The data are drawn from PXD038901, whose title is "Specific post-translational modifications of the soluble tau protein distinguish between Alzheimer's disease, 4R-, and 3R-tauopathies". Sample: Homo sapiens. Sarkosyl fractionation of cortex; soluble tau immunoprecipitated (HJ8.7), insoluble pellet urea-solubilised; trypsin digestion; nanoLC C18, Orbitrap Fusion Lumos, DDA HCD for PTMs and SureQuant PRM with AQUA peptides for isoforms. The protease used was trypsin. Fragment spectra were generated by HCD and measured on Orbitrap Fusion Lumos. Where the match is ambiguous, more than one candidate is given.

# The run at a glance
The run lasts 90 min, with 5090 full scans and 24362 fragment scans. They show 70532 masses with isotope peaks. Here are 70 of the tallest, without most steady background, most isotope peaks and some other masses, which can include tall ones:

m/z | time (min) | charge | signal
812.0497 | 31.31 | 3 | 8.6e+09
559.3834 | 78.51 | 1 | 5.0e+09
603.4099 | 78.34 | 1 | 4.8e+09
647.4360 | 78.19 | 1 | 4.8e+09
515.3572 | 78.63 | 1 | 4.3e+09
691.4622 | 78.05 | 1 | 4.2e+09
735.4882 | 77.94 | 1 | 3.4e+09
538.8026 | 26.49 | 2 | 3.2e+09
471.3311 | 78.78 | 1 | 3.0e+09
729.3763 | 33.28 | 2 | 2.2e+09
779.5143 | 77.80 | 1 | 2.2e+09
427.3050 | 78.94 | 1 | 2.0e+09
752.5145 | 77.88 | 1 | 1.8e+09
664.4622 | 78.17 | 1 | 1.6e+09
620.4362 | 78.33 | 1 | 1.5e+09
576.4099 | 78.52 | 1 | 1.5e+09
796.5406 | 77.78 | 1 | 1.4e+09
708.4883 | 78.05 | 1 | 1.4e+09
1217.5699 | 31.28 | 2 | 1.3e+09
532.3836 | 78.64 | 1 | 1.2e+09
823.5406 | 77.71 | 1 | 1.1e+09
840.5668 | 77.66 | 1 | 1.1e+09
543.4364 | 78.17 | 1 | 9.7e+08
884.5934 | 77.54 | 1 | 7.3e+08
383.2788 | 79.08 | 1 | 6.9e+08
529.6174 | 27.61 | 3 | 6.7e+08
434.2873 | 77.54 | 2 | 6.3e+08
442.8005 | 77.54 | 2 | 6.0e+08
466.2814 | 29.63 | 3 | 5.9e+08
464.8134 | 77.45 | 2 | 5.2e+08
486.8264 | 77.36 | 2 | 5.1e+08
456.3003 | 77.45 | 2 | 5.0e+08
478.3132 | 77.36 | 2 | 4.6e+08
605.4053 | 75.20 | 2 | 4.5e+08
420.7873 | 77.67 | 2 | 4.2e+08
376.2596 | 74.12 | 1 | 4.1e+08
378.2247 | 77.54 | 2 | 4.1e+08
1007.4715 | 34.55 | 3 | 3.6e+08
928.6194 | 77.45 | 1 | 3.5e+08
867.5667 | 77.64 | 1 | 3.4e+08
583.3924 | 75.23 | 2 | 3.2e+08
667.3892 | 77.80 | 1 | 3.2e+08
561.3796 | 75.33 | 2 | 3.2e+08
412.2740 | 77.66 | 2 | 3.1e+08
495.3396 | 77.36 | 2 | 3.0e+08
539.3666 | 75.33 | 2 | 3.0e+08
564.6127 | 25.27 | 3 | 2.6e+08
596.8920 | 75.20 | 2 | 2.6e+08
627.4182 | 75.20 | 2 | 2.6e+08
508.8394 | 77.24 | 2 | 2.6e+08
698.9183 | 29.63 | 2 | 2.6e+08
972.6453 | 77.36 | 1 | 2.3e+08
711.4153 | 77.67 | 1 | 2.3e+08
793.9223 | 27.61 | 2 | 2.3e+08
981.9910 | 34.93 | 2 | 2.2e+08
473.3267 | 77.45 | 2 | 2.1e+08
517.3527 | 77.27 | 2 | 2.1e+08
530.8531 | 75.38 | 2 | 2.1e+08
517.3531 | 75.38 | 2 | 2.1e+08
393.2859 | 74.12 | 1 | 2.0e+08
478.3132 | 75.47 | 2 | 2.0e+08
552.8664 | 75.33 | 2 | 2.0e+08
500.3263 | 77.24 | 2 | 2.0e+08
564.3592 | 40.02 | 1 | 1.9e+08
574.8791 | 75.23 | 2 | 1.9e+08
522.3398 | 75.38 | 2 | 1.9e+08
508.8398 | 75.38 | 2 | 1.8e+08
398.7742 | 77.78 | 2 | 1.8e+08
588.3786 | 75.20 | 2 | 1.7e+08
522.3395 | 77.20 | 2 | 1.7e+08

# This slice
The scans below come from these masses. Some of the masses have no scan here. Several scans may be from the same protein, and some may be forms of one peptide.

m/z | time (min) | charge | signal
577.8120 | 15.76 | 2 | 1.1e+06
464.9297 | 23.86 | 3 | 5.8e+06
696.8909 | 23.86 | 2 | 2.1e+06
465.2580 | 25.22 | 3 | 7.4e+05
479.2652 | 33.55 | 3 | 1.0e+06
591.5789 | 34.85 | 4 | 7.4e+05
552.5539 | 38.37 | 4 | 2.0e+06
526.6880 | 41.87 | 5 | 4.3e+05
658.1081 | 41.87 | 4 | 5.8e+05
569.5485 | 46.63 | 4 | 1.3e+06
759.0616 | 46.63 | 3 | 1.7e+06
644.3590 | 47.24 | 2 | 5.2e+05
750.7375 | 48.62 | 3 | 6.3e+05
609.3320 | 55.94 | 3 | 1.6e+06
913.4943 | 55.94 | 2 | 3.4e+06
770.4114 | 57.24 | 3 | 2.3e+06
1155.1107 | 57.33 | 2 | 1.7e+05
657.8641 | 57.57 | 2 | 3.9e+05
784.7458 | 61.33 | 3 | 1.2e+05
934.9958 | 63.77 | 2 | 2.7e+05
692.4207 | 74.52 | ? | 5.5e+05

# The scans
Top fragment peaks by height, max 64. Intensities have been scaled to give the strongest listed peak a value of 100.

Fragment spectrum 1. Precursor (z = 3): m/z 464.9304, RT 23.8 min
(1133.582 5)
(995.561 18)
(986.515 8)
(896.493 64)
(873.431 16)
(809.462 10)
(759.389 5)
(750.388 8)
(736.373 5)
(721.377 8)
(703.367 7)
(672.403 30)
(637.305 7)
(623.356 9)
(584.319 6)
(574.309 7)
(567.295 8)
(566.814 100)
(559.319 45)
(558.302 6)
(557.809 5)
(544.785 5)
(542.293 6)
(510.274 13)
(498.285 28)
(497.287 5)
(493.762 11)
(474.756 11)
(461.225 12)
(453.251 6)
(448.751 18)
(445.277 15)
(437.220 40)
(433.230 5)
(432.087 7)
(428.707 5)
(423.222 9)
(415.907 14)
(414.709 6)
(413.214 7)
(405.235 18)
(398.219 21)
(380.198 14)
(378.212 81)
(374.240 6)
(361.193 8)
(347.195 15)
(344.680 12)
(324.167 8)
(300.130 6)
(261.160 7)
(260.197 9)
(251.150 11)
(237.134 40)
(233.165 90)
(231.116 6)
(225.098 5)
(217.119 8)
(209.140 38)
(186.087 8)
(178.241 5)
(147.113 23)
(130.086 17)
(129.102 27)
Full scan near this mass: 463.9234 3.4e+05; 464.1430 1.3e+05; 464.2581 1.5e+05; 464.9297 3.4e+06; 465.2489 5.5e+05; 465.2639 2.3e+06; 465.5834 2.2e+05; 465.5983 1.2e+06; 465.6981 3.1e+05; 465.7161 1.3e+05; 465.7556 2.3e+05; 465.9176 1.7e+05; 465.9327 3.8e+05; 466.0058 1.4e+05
Candidate peptides:
1) FIHVSHLNANIK, high
From: NADH dehydrogenase [ubiquinone] 1 alpha subcomplex subunit 9, mitochondrial (NDUFA9, Q16795)
Identified fragments: 129.10 -> y1-H2O, 130.09 -> y1-NH3, 147.11 -> y1, 186.09 -> NA internal, 209.14 -> HV-CO internal, 225.10 -> SH internal, 233.17 -> a2, 237.13 -> HV internal, 251.15 -> IH internal, 260.20 -> y2, 261.16 -> b2, 300.13 -> NAN internal, 324.17 -> HVS internal, 361.19 -> b6²⁺, 374.24 -> y3, 378.21 -> y10³⁺, 398.22 -> b3, 405.24 -> y7²⁺, 413.21 -> LNAN internal, 415.91 -> y11³⁺, 445.28 -> y4, 448.75 -> y8²⁺, 461.23 -> HVSH internal, 474.76 -> b8²⁺, 497.29 -> b4, 498.29 -> y9²⁺, 510.27 -> b9²⁺, 542.29 -> y5-NH3, 557.81 -> y10-H2O²⁺, 559.32 -> y5, 566.81 -> y10²⁺, 567.30 -> b10²⁺, 584.32 -> b5, 623.36 -> y11²⁺, 672.40 -> y6, 703.37 -> b6-H2O, 721.38 -> b6, 809.46 -> y7, 896.49 -> y8, 995.56 -> y9, 1133.58 -> b10

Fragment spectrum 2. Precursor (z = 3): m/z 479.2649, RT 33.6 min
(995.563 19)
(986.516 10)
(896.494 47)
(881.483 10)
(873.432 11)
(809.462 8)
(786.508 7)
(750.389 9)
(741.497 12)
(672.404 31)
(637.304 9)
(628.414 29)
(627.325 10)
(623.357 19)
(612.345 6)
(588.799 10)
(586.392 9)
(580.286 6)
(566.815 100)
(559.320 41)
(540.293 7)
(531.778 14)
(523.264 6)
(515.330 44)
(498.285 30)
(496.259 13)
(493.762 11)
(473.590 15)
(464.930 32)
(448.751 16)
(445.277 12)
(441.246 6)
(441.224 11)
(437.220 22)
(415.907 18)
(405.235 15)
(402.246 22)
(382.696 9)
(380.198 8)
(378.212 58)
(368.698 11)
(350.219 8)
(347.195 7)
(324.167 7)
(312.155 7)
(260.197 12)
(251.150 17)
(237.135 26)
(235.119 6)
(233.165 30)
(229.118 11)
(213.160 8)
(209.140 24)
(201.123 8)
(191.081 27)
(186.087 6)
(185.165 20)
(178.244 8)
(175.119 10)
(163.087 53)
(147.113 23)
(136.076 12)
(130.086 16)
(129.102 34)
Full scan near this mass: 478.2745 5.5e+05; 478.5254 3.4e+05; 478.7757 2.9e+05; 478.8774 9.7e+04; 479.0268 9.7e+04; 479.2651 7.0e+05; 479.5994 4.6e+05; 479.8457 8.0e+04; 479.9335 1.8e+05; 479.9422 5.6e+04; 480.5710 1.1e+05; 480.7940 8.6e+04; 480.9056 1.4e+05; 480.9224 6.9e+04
Compared with scan 1, this peptide measures about 43.00 Da heavier. Recurring here: scan 1's y8, y8²⁺, y9, y9²⁺, y10²⁺, y10³⁺, y11²⁺ and y11³⁺. Moved by the same mass, divided by the ion's charge: that scan's b3 to 441.22, b4 to 540.29, b5 to 627.33, b6²⁺ to 382.70, b8²⁺ to 496.26.
Candidate peptides:
1) (carb)-FIHVSHLNANIK, fairly high
From: NADH dehydrogenase [ubiquinone] 1 alpha subcomplex subunit 9, mitochondrial (NDUFA9, Q16795)
Identified fragments: 129.10 -> y1-H2O, 130.09 -> y1-NH3, 147.11 -> y1, 163.09 -> a1, 186.09 -> NA internal, 191.08 -> b1, 209.14 -> HV-CO internal, 237.14 -> HV internal, 251.15 -> IH internal, 260.20 -> y2, 324.17 -> HVS internal, 350.22 -> IHV internal, 378.21 -> y10³⁺, 382.70 -> b6²⁺, 405.24 -> y7²⁺, 415.91 -> y11³⁺, 441.22 -> b3, 445.28 -> y4, 448.75 -> y8²⁺, 473.59 -> precursor-NH3³⁺, 496.26 -> b8²⁺, 498.29 -> y9²⁺, 523.26 -> b9-NH3²⁺, 531.78 -> b9²⁺, 540.29 -> b4, 559.32 -> y5, 566.82 -> y10²⁺, 580.29 -> b10-NH3²⁺, 588.80 -> b10²⁺, 623.36 -> y11²⁺, 627.33 -> b5, 672.40 -> y6, 809.46 -> y7, 896.49 -> y8, 995.56 -> y9

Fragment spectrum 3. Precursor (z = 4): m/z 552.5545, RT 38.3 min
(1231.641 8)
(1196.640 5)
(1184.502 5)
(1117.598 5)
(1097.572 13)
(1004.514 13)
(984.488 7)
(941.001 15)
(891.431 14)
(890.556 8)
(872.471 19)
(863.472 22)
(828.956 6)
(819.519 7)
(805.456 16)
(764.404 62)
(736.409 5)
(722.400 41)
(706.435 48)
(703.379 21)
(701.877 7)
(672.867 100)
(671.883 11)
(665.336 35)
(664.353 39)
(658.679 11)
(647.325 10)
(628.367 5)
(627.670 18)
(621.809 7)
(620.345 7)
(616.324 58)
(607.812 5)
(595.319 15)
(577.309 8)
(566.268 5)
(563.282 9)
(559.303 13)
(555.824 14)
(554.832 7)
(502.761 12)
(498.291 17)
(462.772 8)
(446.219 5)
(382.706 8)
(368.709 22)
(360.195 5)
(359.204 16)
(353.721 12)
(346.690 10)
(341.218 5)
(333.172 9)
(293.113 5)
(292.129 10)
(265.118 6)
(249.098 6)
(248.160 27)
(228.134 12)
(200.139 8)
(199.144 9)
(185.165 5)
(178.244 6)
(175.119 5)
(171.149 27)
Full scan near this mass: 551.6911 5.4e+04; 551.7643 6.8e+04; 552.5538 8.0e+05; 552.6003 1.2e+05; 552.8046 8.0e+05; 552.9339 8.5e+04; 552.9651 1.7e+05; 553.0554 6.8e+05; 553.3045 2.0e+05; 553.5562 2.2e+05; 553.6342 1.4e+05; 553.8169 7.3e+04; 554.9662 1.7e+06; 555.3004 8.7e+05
Candidate peptides:
1) VVQHSNVVINLIGRDWETK, high
From: NADH dehydrogenase [ubiquinone] 1 alpha subcomplex subunit 9, mitochondrial (NDUFA9, Q16795)
Identified fragments: 171.15 -> a2, 199.14 -> b2, 200.14 -> VQ-CO internal, 228.13 -> VQ internal, 248.16 -> y2, 333.17 -> b6²⁺, 341.22 -> INL internal, 382.71 -> b7²⁺, 446.22 -> y7²⁺, 502.76 -> y8²⁺, 559.30 -> y9²⁺, 563.28 -> y4, 607.81 -> y10-NH3²⁺, 616.32 -> y10²⁺, 627.67 -> y16³⁺, 647.33 -> b6-H2O, 664.35 -> y11-NH3²⁺, 665.34 -> b6, 672.87 -> y11²⁺, 703.38 -> y18³⁺, 722.40 -> y12²⁺, 736.41 -> a7, 764.40 -> b7, 828.96 -> y14²⁺, 863.47 -> b8, 872.47 -> y15²⁺, 891.43 -> y7, 941.00 -> y16²⁺, 1004.51 -> y8, 1117.60 -> y9, 1231.64 -> y10

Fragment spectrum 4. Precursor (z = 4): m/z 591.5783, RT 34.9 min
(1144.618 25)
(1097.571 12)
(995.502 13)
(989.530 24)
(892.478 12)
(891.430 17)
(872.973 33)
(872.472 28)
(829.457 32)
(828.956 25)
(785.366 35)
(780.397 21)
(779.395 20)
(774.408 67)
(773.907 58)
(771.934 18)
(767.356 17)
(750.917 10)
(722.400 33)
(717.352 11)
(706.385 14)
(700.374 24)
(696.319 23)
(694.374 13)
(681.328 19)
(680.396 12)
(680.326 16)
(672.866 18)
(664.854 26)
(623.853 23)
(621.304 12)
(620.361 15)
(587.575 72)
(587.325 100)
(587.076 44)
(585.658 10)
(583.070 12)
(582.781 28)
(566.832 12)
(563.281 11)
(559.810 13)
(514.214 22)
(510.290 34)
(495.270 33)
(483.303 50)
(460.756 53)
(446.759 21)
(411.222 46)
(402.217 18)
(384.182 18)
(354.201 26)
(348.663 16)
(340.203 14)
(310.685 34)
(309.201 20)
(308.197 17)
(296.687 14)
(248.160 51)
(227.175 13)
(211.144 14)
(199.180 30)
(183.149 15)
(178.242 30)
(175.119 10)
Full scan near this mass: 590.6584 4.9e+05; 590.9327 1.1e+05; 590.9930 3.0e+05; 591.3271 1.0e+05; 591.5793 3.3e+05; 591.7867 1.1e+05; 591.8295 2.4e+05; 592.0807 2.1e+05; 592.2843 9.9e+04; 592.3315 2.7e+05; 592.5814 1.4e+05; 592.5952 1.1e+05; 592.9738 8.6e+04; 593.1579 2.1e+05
Compared with scan 3, this peptide measures about 156.10 Da heavier. The peaks in common include scan 3's y2, y4, y7, y11²⁺, y12²⁺, y14²⁺ and y15²⁺. Moved by the same mass, divided by the ion's charge: that scan's b6²⁺ to 411.22 (b7²⁺ here), b7²⁺ to 460.76 (b8²⁺ here).
Candidate peptides:
1) RVVQHSNVVINLIGRDWETK, high
From: NADH dehydrogenase [ubiquinone] 1 alpha subcomplex subunit 9, mitochondrial (NDUFA9, Q16795)
Identified fragments: 199.18 -> LI-CO internal, 227.18 -> LI internal, 248.16 -> y2, 310.69 -> b5²⁺, 354.20 -> b6²⁺, 402.22 -> b7-H2O²⁺, 411.22 -> b7²⁺, 460.76 -> b8²⁺, 483.30 -> b4, 510.29 -> b9²⁺, 563.28 -> y4, 566.83 -> b10²⁺, 587.08 -> precursor-H2O⁴⁺, 587.33 -> precursor-NH3⁴⁺, 587.58 -> precursor-NH3⁴⁺+i, 620.36 -> b5, 623.85 -> b11²⁺, 672.87 -> y11²⁺, 680.40 -> b12²⁺, 722.40 -> y12²⁺, 771.93 -> y13²⁺, 828.96 -> y14²⁺, 829.46 -> y14²⁺+i, 872.47 -> y15²⁺, 872.97 -> y15²⁺+i, 891.43 -> y7

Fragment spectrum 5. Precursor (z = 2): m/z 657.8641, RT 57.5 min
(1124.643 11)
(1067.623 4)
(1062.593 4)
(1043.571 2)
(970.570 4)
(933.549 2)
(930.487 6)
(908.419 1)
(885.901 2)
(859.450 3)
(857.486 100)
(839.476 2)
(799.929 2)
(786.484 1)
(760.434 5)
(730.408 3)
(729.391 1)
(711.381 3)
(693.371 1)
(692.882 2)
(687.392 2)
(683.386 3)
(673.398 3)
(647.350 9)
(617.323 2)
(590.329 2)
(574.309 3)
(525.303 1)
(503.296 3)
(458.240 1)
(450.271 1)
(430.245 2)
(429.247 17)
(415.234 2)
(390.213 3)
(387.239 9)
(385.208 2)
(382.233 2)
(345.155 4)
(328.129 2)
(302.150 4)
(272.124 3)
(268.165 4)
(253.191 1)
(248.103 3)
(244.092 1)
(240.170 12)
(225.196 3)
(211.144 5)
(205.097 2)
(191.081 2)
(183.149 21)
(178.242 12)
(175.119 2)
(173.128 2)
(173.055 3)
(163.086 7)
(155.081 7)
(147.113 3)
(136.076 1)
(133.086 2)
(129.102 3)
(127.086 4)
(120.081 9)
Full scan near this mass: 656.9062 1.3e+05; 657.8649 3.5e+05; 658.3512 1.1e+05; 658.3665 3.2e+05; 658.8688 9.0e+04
Candidate peptides:
1) (carb)-FGPIPLGSLGWK, fairly high
From: NADH dehydrogenase [ubiquinone] 1 alpha subcomplex subunit 9, mitochondrial (NDUFA9, Q16795)
Identified fragments: 120.08 -> imm(F), 127.09 -> GP-CO internal, 129.10 -> y1-H2O, 147.11 -> y1, 155.08 -> GP internal, 163.09 -> a1, 183.15 -> PI-CO internal, 191.08 -> b1, 211.14 -> PI internal, 248.10 -> b2, 268.17 -> GPI internal, 345.16 -> b3, 390.21 -> y3, 429.25 -> y8²⁺, 430.25 -> a4, 458.24 -> b4, 503.30 -> y4, 525.30 -> PLGSLG internal, 590.33 -> y5, 647.35 -> y6, 760.43 -> y7, 839.48 -> y8-H2O, 857.49 -> y8, 970.57 -> y9, 1067.62 -> y10, 1124.64 -> y11

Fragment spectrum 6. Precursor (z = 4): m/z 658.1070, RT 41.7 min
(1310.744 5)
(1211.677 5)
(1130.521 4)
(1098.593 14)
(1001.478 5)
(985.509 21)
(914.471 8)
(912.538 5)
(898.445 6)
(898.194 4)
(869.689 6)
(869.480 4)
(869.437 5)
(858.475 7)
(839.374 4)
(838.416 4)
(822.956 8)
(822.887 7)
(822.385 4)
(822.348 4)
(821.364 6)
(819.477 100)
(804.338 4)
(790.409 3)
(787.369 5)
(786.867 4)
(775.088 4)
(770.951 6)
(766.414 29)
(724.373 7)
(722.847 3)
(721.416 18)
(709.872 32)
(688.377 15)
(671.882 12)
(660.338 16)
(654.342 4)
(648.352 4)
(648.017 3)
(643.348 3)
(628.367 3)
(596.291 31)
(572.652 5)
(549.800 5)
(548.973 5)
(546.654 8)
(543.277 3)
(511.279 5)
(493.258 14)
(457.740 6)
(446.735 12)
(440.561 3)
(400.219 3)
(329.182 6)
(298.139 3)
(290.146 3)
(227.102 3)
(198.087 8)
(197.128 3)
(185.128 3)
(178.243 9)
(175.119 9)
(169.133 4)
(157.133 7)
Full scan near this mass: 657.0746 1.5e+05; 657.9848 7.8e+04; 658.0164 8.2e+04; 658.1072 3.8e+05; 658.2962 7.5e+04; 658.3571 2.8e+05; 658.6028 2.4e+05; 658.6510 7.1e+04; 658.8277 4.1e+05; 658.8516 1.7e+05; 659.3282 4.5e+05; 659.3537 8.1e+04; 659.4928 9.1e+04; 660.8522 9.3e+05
Candidate peptides:
1) VVRDAFPEAIIVKPSDIFGREDR, fairly high
From: NADH dehydrogenase [ubiquinone] 1 alpha subcomplex subunit 9, mitochondrial (NDUFA9, Q16795)
Identified fragments: 157.13 -> AI-CO internal, 175.12 -> y1, 185.13 -> AI internal, 227.10 -> PE internal, 290.15 -> y2, 298.14 -> PEA internal, 440.56 -> y11³⁺, 446.74 -> y7²⁺, 457.74 -> b8²⁺, 493.26 -> b9²⁺, 511.28 -> y13³⁺, 548.97 -> y14³⁺, 549.80 -> b10²⁺, 572.65 -> y15³⁺, 596.29 -> y10²⁺, 648.02 -> y17³⁺, 648.35 -> y17³⁺+i, 660.34 -> y11²⁺, 688.38 -> b6, 709.87 -> y12²⁺, 766.41 -> y13²⁺, 822.96 -> y14²⁺, 858.48 -> y15²⁺, 869.48 -> b16²⁺, 914.47 -> b8, 985.51 -> b9, 1098.59 -> b10, 1211.68 -> b11, 1310.74 -> b12

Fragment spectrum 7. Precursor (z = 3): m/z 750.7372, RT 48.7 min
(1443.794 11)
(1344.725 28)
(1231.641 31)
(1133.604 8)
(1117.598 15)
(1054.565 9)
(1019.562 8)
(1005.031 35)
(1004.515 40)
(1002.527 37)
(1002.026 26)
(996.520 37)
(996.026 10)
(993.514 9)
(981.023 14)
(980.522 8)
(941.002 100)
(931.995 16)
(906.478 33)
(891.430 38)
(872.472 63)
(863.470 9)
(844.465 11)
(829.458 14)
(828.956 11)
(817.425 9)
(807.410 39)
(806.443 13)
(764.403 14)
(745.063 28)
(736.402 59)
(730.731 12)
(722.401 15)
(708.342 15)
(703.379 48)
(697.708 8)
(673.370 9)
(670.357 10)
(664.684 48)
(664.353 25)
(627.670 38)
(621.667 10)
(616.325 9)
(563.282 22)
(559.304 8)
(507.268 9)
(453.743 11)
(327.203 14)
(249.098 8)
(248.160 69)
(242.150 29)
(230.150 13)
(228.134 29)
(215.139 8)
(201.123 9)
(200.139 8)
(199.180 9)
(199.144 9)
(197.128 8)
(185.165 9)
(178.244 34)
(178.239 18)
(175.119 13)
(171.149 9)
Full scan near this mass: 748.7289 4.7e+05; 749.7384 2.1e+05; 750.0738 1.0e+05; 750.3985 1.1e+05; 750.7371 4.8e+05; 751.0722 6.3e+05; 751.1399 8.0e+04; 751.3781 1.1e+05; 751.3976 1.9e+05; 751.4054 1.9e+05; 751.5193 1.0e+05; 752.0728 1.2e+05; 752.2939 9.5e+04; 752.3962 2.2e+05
Compared with scan 3, the neutral mass is about 43.00 Da heavier. The peaks in common include that scan's y10, y10²⁺, y12²⁺, y14²⁺, y15²⁺, y16²⁺, y16³⁺ and y18³⁺. Shifted by that mass: that scan's b2 to 242.15, b6 to 708.34, b7 to 807.41, b8 to 906.48.
Candidate peptides:
1) (carb)-VVQHSNVVINLIGRDWETK, medium
From: NADH dehydrogenase [ubiquinone] 1 alpha subcomplex subunit 9, mitochondrial (NDUFA9, Q16795), if the peptide is right
Identified fragments: 171.15 -> VV-CO internal, 199.14 -> VV internal, 200.14 -> VQ-CO internal, 228.13 -> VQ internal, 230.15 -> y2-H2O, 242.15 -> b2, 248.16 -> y2, 327.20 -> VIN internal, 453.74 -> b8²⁺, 507.27 -> b4, 559.30 -> y9²⁺, 563.28 -> y4, 616.33 -> y10²⁺, 627.67 -> y16³⁺, 664.35 -> y11-NH3²⁺, 670.36 -> y17³⁺, 703.38 -> y18³⁺, 708.34 -> b6, 722.40 -> y12²⁺, 745.06 -> precursor-NH3³⁺, 807.41 -> b7, 828.96 -> y14²⁺, 829.46 -> y14²⁺+i, 844.47 -> b15²⁺, 863.47 -> y15-H2O²⁺, 872.47 -> y15²⁺, 891.43 -> y7, 906.48 -> b8, 932.00 -> y16-H2O²⁺, 941.00 -> y16²⁺, 993.51 -> b17-NH3²⁺, 996.03 -> y17-H2O²⁺, 996.52 -> y17-NH3²⁺, 1002.03 -> b17²⁺, 1002.53 -> b9-NH3, 1004.52 -> y8, 1005.03 -> y17²⁺, 1019.56 -> b9, 1054.57 -> y18²⁺, 1117.60 -> y9, 1133.60 -> b10, 1231.64 -> y10, 1344.73 -> y11, 1443.79 -> y12

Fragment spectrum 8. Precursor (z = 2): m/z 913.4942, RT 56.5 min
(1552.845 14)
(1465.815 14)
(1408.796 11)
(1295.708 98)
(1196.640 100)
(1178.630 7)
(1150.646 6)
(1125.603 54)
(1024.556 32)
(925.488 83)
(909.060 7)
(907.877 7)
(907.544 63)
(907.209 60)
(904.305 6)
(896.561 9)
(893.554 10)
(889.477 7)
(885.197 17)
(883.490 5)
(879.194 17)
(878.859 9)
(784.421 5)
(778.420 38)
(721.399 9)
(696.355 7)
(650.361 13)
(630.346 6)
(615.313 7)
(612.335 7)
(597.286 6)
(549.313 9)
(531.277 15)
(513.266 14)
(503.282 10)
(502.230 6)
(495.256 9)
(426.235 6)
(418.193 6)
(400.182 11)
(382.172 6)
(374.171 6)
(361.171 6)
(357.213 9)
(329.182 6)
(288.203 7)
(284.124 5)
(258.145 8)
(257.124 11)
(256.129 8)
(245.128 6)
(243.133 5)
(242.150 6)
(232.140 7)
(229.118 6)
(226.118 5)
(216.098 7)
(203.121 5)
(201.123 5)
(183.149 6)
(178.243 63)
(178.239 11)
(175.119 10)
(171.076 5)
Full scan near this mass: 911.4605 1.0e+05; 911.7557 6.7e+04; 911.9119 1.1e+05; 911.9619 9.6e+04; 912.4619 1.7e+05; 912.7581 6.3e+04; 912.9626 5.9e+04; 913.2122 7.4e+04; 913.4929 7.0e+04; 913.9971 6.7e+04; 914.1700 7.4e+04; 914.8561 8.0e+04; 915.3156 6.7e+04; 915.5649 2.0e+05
Candidate peptides:
1) SSVSGIVATVFGATGFLGR, high
From: NADH dehydrogenase [ubiquinone] 1 alpha subcomplex subunit 9, mitochondrial (NDUFA9, Q16795)
Identified fragments: 175.12 -> y1, 201.12 -> TV internal, 232.14 -> y2, 256.13 -> b3-H2O, 258.15 -> SGI internal, 357.21 -> VSGI internal, 361.17 -> b4, 400.18 -> b5-H2O, 418.19 -> b5, 503.28 -> a6, 513.27 -> b6-H2O, 531.28 -> b6, 549.31 -> y5, 612.34 -> b7-H2O, 630.35 -> b7, 650.36 -> y6, 721.40 -> y7, 778.42 -> y8, 784.42 -> b9-H2O, 883.49 -> b10-H2O, 925.49 -> y9, 1024.56 -> y10, 1125.60 -> y11, 1178.63 -> y12-H2O, 1196.64 -> y12, 1295.71 -> y13, 1408.80 -> y14, 1465.82 -> y15, 1552.85 -> y16

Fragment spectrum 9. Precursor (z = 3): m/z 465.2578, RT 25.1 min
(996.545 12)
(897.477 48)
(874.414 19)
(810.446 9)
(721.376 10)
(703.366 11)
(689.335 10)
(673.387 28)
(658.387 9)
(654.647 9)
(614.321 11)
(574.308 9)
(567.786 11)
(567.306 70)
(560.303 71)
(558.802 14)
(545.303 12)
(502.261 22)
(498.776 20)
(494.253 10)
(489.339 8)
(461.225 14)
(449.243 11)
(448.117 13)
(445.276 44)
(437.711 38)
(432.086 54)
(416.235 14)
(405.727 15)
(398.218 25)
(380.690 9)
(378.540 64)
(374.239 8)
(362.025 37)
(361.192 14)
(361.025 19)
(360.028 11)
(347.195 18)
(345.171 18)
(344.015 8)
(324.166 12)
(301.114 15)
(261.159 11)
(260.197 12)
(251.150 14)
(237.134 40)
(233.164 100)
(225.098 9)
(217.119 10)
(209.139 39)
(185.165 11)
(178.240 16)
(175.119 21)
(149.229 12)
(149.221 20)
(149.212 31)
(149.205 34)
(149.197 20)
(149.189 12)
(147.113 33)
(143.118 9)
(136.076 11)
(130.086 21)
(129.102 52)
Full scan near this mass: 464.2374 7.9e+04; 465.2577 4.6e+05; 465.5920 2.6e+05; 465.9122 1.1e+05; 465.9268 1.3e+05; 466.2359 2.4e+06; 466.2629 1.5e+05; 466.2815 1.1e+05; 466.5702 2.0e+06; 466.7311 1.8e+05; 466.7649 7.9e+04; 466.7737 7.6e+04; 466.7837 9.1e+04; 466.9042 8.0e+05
Compared with scan 1, the neutral mass is about 0.98 Da heavier. Recurring here: that scan's b2, b3, b6, b6²⁺, y1, y2, y3 and y4. Shifted by that mass, divided by the ion's charge: scan 1's b10²⁺ to 567.79, y5 to 560.30, y6 to 673.39, y7 to 810.45, y7²⁺ to 405.73.
Candidate peptides:
1) FIHVSHLN(deam)ANIK, high
From: NADH dehydrogenase [ubiquinone] 1 alpha subcomplex subunit 9, mitochondrial (NDUFA9, Q16795)
Identified fragments: 129.10 -> y1-H2O, 130.09 -> y1-NH3, 147.11 -> y1, 209.14 -> HV-CO internal, 225.10 -> SH internal, 233.16 -> a2, 237.13 -> HV internal, 251.15 -> IH internal, 260.20 -> y2, 261.16 -> b2, 301.11 -> N(deam)AN internal, 324.17 -> HVS internal, 361.19 -> b6²⁺, 374.24 -> y3, 378.54 -> y10³⁺, 398.22 -> b3, 405.73 -> y7²⁺, 416.24 -> y11³⁺, 445.28 -> y4, 449.24 -> y8²⁺, 461.23 -> HVSH internal, 498.78 -> y9²⁺, 560.30 -> y5, 567.31 -> y10²⁺, 567.79 -> b10²⁺, 673.39 -> y6, 703.37 -> b6-H2O, 721.38 -> b6, 810.45 -> y7, 897.48 -> y8, 996.55 -> y9

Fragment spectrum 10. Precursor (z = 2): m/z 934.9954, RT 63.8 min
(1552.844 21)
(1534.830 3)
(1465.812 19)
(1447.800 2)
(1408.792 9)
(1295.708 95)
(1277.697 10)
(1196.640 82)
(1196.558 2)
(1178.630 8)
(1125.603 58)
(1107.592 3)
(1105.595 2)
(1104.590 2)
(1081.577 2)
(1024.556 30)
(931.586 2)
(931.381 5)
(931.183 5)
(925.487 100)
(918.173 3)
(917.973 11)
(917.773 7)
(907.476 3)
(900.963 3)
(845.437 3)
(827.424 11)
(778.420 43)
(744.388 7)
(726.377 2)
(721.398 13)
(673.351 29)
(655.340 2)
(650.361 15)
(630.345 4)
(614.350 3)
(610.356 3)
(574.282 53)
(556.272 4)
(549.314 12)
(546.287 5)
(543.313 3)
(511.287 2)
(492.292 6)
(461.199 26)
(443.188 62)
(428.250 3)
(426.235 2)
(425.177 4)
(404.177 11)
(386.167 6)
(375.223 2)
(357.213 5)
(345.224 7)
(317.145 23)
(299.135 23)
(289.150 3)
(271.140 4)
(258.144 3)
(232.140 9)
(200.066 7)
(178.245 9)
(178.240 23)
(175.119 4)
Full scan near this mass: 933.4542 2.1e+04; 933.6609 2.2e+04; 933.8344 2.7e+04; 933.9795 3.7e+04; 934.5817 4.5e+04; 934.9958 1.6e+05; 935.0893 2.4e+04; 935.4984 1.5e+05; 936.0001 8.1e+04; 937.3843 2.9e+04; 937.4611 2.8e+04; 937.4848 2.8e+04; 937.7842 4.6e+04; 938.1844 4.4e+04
Relative to scan 8, this peptide measures about 43.00 Da heavier. Shared peaks include that scan's y9, y10, y11, y12, y13, y14, y15 and y16. Moved by the same mass: that scan's b4 to 404.18, b5 to 461.20, b6 to 574.28, b7 to 673.35.
Candidate peptides:
1) (carb)-SSVSGIVATVFGATGFLGR, fairly high
From: NADH dehydrogenase [ubiquinone] 1 alpha subcomplex subunit 9, mitochondrial (NDUFA9, Q16795)
Identified fragments: 175.12 -> y1, 200.07 -> b2-H2O, 232.14 -> y2, 258.14 -> SGI internal, 289.15 -> a3, 299.14 -> b3-H2O, 317.15 -> b3, 345.22 -> y3, 357.21 -> VSGI internal, 386.17 -> b4-H2O, 404.18 -> b4, 443.19 -> b5-H2O, 461.20 -> b5, 492.29 -> y4, 546.29 -> a6, 549.31 -> y5, 556.27 -> b6-H2O, 574.28 -> b6, 650.36 -> y6, 655.34 -> b7-H2O, 673.35 -> b7, 721.40 -> y7, 726.38 -> b8-H2O, 744.39 -> b8, 778.42 -> y8, 827.42 -> b9-H2O, 845.44 -> b9, 907.48 -> y9-H2O, 925.49 -> y9, 1024.56 -> y10, 1107.59 -> y11-H2O, 1125.60 -> y11, 1178.63 -> y12-H2O, 1196.64 -> y12, 1277.70 -> y13-H2O, 1295.71 -> y13, 1408.79 -> y14, 1447.80 -> y15-H2O, 1465.81 -> y15, 1534.83 -> y16-H2O, 1552.84 -> y16

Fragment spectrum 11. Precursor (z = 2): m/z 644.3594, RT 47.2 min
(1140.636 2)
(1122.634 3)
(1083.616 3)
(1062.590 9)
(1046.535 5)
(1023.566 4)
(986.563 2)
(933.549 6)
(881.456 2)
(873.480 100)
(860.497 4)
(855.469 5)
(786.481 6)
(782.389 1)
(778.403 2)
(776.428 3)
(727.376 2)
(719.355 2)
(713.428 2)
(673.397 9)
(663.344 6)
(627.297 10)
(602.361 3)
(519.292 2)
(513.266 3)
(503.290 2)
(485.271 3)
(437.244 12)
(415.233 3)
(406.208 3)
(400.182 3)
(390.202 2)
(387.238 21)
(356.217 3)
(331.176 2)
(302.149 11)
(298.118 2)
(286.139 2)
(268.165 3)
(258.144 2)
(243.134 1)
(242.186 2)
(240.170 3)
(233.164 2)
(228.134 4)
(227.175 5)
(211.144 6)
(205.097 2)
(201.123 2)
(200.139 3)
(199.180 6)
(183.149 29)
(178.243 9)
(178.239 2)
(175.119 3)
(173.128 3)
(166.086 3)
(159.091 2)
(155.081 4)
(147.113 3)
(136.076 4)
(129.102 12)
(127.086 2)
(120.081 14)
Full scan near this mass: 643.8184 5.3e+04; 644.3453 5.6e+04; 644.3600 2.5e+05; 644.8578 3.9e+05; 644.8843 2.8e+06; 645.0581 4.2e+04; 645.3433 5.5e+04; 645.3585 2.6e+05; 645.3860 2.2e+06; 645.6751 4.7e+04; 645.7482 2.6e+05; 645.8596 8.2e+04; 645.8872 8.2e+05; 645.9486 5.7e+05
Candidate peptides:
1) FGPIPLGSLGW(ox)K, medium
From: NADH dehydrogenase [ubiquinone] 1 alpha subcomplex subunit 9, mitochondrial (NDUFA9, Q16795), if the peptide is right
Identified fragments: 120.08 -> imm(F), 127.09 -> GP-CO internal, 129.10 -> y1-H2O, 147.11 -> y1, 155.08 -> GP internal, 159.09 -> imm(W), 173.13 -> SL-CO internal, 183.15 -> PI-CO internal, 201.12 -> SL internal, 205.10 -> b2, 211.14 -> PI internal, 258.14 -> LGS internal, 268.17 -> GPI internal, 302.15 -> b3, 331.18 -> y2-H2O, 387.24 -> a4, 406.21 -> y3, 415.23 -> b4, 437.24 -> y8²⁺, 485.27 -> y9-NH3²⁺, 519.29 -> y4, 663.34 -> y6, 776.43 -> y7, 855.47 -> y8-H2O, 873.48 -> y8, 986.56 -> y9, 1083.62 -> y10, 1122.63 -> y11-H2O, 1140.64 -> y11

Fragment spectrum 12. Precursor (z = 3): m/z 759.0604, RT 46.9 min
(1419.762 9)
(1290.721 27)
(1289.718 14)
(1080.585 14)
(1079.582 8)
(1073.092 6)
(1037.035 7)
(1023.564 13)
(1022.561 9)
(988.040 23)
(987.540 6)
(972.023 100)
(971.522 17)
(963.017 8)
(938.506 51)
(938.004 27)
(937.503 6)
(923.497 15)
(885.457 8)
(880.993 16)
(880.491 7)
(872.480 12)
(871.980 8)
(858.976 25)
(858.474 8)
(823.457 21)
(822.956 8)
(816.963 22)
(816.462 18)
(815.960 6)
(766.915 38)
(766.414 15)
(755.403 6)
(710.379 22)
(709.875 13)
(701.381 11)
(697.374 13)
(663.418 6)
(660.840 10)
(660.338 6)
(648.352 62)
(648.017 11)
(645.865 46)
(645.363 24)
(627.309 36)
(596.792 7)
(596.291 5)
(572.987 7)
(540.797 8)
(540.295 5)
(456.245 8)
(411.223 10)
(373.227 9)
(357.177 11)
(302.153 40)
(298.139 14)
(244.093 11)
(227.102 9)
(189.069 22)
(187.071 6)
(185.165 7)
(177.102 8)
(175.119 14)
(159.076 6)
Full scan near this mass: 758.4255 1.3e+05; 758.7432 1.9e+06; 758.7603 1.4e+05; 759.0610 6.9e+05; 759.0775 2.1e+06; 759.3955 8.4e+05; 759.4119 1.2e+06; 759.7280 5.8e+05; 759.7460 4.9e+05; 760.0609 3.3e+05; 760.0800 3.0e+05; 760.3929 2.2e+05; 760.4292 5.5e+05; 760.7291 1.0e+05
Compared with scan 6, this peptide measures about 354.24 Da lighter. Recurring here: that scan's y1, y10²⁺, y11²⁺, y12²⁺, y13²⁺, y14²⁺, y15²⁺ and y17³⁺.
Candidate peptides:
1) DAFPEAIIVKPSDIFGREDR, high
From: NADH dehydrogenase [ubiquinone] 1 alpha subcomplex subunit 9, mitochondrial (NDUFA9, Q16795)
Identified fragments: 159.08 -> a2, 175.12 -> y1, 187.07 -> b2, 596.29 -> y10²⁺, 596.79 -> y10²⁺+i, 648.02 -> y17³⁺, 660.34 -> y11²⁺, 709.88 -> y12²⁺, 710.38 -> y12²⁺+i, 766.41 -> y13²⁺, 822.96 -> y14²⁺, 858.47 -> y15²⁺, 938.51 -> b9-H2O, 963.02 -> y17-NH3²⁺, 971.52 -> y17²⁺
Probably mixed in: MGLVDQLVEPLGPGLKPPEER/3 at m/z 758.74, with 189.07 -> b2, 302.15 -> b3, 627.31 -> y5, 755.40 -> y6, 1022.56 -> y9, 1079.58 -> y10, 1289.72 -> y12

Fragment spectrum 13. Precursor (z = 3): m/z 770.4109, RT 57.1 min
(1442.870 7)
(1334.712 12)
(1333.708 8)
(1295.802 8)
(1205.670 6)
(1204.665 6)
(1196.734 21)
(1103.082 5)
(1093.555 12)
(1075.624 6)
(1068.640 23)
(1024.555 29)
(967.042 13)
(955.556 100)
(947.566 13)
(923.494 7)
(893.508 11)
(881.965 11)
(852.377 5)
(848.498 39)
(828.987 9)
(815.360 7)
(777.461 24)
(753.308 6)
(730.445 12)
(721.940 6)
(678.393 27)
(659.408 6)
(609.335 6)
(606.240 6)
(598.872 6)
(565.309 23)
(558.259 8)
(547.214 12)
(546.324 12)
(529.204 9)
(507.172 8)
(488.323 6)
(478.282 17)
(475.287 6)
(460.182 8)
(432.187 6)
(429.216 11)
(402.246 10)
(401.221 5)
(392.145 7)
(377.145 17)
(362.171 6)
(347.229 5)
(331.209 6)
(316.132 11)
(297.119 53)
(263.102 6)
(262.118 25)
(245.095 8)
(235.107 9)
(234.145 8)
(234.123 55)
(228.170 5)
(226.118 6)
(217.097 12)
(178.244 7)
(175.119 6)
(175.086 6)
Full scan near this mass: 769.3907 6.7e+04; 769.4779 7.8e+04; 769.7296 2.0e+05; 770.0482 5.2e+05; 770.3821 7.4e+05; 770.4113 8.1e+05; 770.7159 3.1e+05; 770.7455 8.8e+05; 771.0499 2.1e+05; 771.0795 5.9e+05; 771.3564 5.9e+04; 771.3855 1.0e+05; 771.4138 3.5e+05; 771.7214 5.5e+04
Candidate peptides:
1) NFDFEDVFVKIPQAIAQLSK, high
From: NADH dehydrogenase [ubiquinone] 1 alpha subcomplex subunit 9, mitochondrial (NDUFA9, Q16795)
Identified fragments: 226.12 -> PQ internal, 228.17 -> VK internal, 234.12 -> a2, 234.15 -> y2, 235.11 -> FD-CO internal, 245.10 -> b2-NH3, 262.12 -> b2, 263.10 -> FD internal, 347.23 -> y3, 362.17 -> DVF internal, 377.15 -> b3, 392.15 -> DFE internal, 475.29 -> y4, 478.28 -> y9²⁺, 488.32 -> FVKI internal, 507.17 -> DFED internal, 546.32 -> y5, 598.87 -> y11²⁺, 609.34 -> PQAIAQ internal, 659.41 -> y6, 721.94 -> y13²⁺, 730.45 -> y7, 828.99 -> y15²⁺, 893.51 -> y16²⁺, 955.56 -> y9, 967.04 -> y17²⁺, 1024.56 -> y18²⁺, 1068.64 -> y10, 1196.73 -> y11, 1295.80 -> y12, 1442.87 -> y13

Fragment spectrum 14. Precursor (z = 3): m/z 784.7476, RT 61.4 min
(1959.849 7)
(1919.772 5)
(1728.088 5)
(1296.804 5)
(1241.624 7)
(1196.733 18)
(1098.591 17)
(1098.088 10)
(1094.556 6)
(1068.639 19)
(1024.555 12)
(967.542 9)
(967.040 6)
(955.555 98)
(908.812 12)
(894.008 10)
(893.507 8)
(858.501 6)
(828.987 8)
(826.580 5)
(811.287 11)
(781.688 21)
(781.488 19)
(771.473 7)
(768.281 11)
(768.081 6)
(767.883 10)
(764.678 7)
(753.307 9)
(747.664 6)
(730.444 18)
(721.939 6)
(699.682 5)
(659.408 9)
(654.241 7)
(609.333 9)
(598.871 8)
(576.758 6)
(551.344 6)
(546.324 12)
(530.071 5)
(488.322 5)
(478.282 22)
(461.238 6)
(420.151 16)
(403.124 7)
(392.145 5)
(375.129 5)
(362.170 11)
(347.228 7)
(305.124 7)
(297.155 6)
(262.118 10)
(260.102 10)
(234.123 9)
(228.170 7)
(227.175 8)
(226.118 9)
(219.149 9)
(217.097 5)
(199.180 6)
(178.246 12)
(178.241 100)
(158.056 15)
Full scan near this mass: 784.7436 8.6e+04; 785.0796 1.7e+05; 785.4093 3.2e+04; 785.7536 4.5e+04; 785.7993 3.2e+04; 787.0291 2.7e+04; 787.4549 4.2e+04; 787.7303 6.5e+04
Relative to scan 13, this peptide measures about 43.01 Da heavier. Shared peaks include scan 13's y10, y11, y11²⁺, y13²⁺, y15²⁺, y16²⁺, y17²⁺ and y18²⁺. Shifted by that mass: that scan's b2 to 305.12, b3 to 420.15.
Candidate peptides:
1) (carb)-NFDFEDVFVKIPQAIAQLSK, fairly high
From: NADH dehydrogenase [ubiquinone] 1 alpha subcomplex subunit 9, mitochondrial (NDUFA9, Q16795)
Identified fragments: 158.06 -> b1, 226.12 -> PQ internal, 228.17 -> VK internal, 297.16 -> PQA internal, 305.12 -> b2, 347.23 -> y3, 362.17 -> DVF internal, 392.15 -> DFE internal, 403.12 -> b3-NH3, 420.15 -> b3, 461.24 -> DVFV internal, 478.28 -> y9²⁺, 488.32 -> FVKI internal, 546.32 -> y5, 598.87 -> y11²⁺, 609.33 -> PQAIAQ internal, 659.41 -> y6, 721.94 -> y13²⁺, 730.44 -> y7, 771.47 -> y14²⁺, 811.29 -> b6, 828.99 -> y15²⁺, 858.50 -> y8, 893.51 -> y16²⁺, 894.01 -> y16²⁺+i, 955.56 -> y9, 967.04 -> y17²⁺, 967.54 -> y17²⁺+i, 1024.56 -> y18²⁺, 1068.64 -> y10, 1094.56 -> b19-H2O²⁺, 1098.09 -> y19²⁺, 1098.59 -> y19²⁺+i, 1196.73 -> y11

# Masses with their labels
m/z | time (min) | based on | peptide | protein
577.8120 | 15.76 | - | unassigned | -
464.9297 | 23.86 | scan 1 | FIHVSHLNANIK | NDUFA9
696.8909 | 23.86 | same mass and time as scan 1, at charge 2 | FIHVSHLNANIK | NDUFA9
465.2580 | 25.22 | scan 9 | FIHVSHLN(deam)ANIK | NDUFA9
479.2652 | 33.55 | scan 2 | (carb)-FIHVSHLNANIK | NDUFA9
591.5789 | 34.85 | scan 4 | RVVQHSNVVINLIGRDWETK | NDUFA9
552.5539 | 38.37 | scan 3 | VVQHSNVVINLIGRDWETK | NDUFA9
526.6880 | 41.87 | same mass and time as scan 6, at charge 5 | VVRDAFPEAIIVKPSDIFGREDR | NDUFA9
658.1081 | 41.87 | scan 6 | VVRDAFPEAIIVKPSDIFGREDR | NDUFA9
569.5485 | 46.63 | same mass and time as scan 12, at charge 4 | DAFPEAIIVKPSDIFGREDR | NDUFA9
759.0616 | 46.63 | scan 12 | DAFPEAIIVKPSDIFGREDR | NDUFA9
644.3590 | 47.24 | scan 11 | FGPIPLGSLGW(ox)K (uncertain) | NDUFA9, if the peptide is right
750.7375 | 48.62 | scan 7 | (carb)-VVQHSNVVINLIGRDWETK (uncertain) | NDUFA9, if the peptide is right
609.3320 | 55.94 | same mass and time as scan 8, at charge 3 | SSVSGIVATVFGATGFLGR | NDUFA9
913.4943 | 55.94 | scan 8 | SSVSGIVATVFGATGFLGR | NDUFA9
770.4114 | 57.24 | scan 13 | NFDFEDVFVKIPQAIAQLSK | NDUFA9
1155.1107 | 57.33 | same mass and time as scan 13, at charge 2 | NFDFEDVFVKIPQAIAQLSK | NDUFA9
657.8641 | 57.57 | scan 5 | (carb)-FGPIPLGSLGWK | NDUFA9
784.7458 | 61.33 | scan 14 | (carb)-NFDFEDVFVKIPQAIAQLSK | NDUFA9
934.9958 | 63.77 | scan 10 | (carb)-SSVSGIVATVFGATGFLGR | NDUFA9
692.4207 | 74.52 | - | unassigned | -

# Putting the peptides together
- Scans 1, 2, 3, 4, 5, 6, 8, 9, 10, 12, 13 and 14: 8 peptides of NADH dehydrogenase [ubiquinone] 1 alpha subcomplex subunit 9, mitochondrial (NDUFA9, Q16795). These scans cover residues 49-67, 118-157, 164-175, 190-212 and 223-234 of its 377 residues. Scans 7 and 11 may belong here too.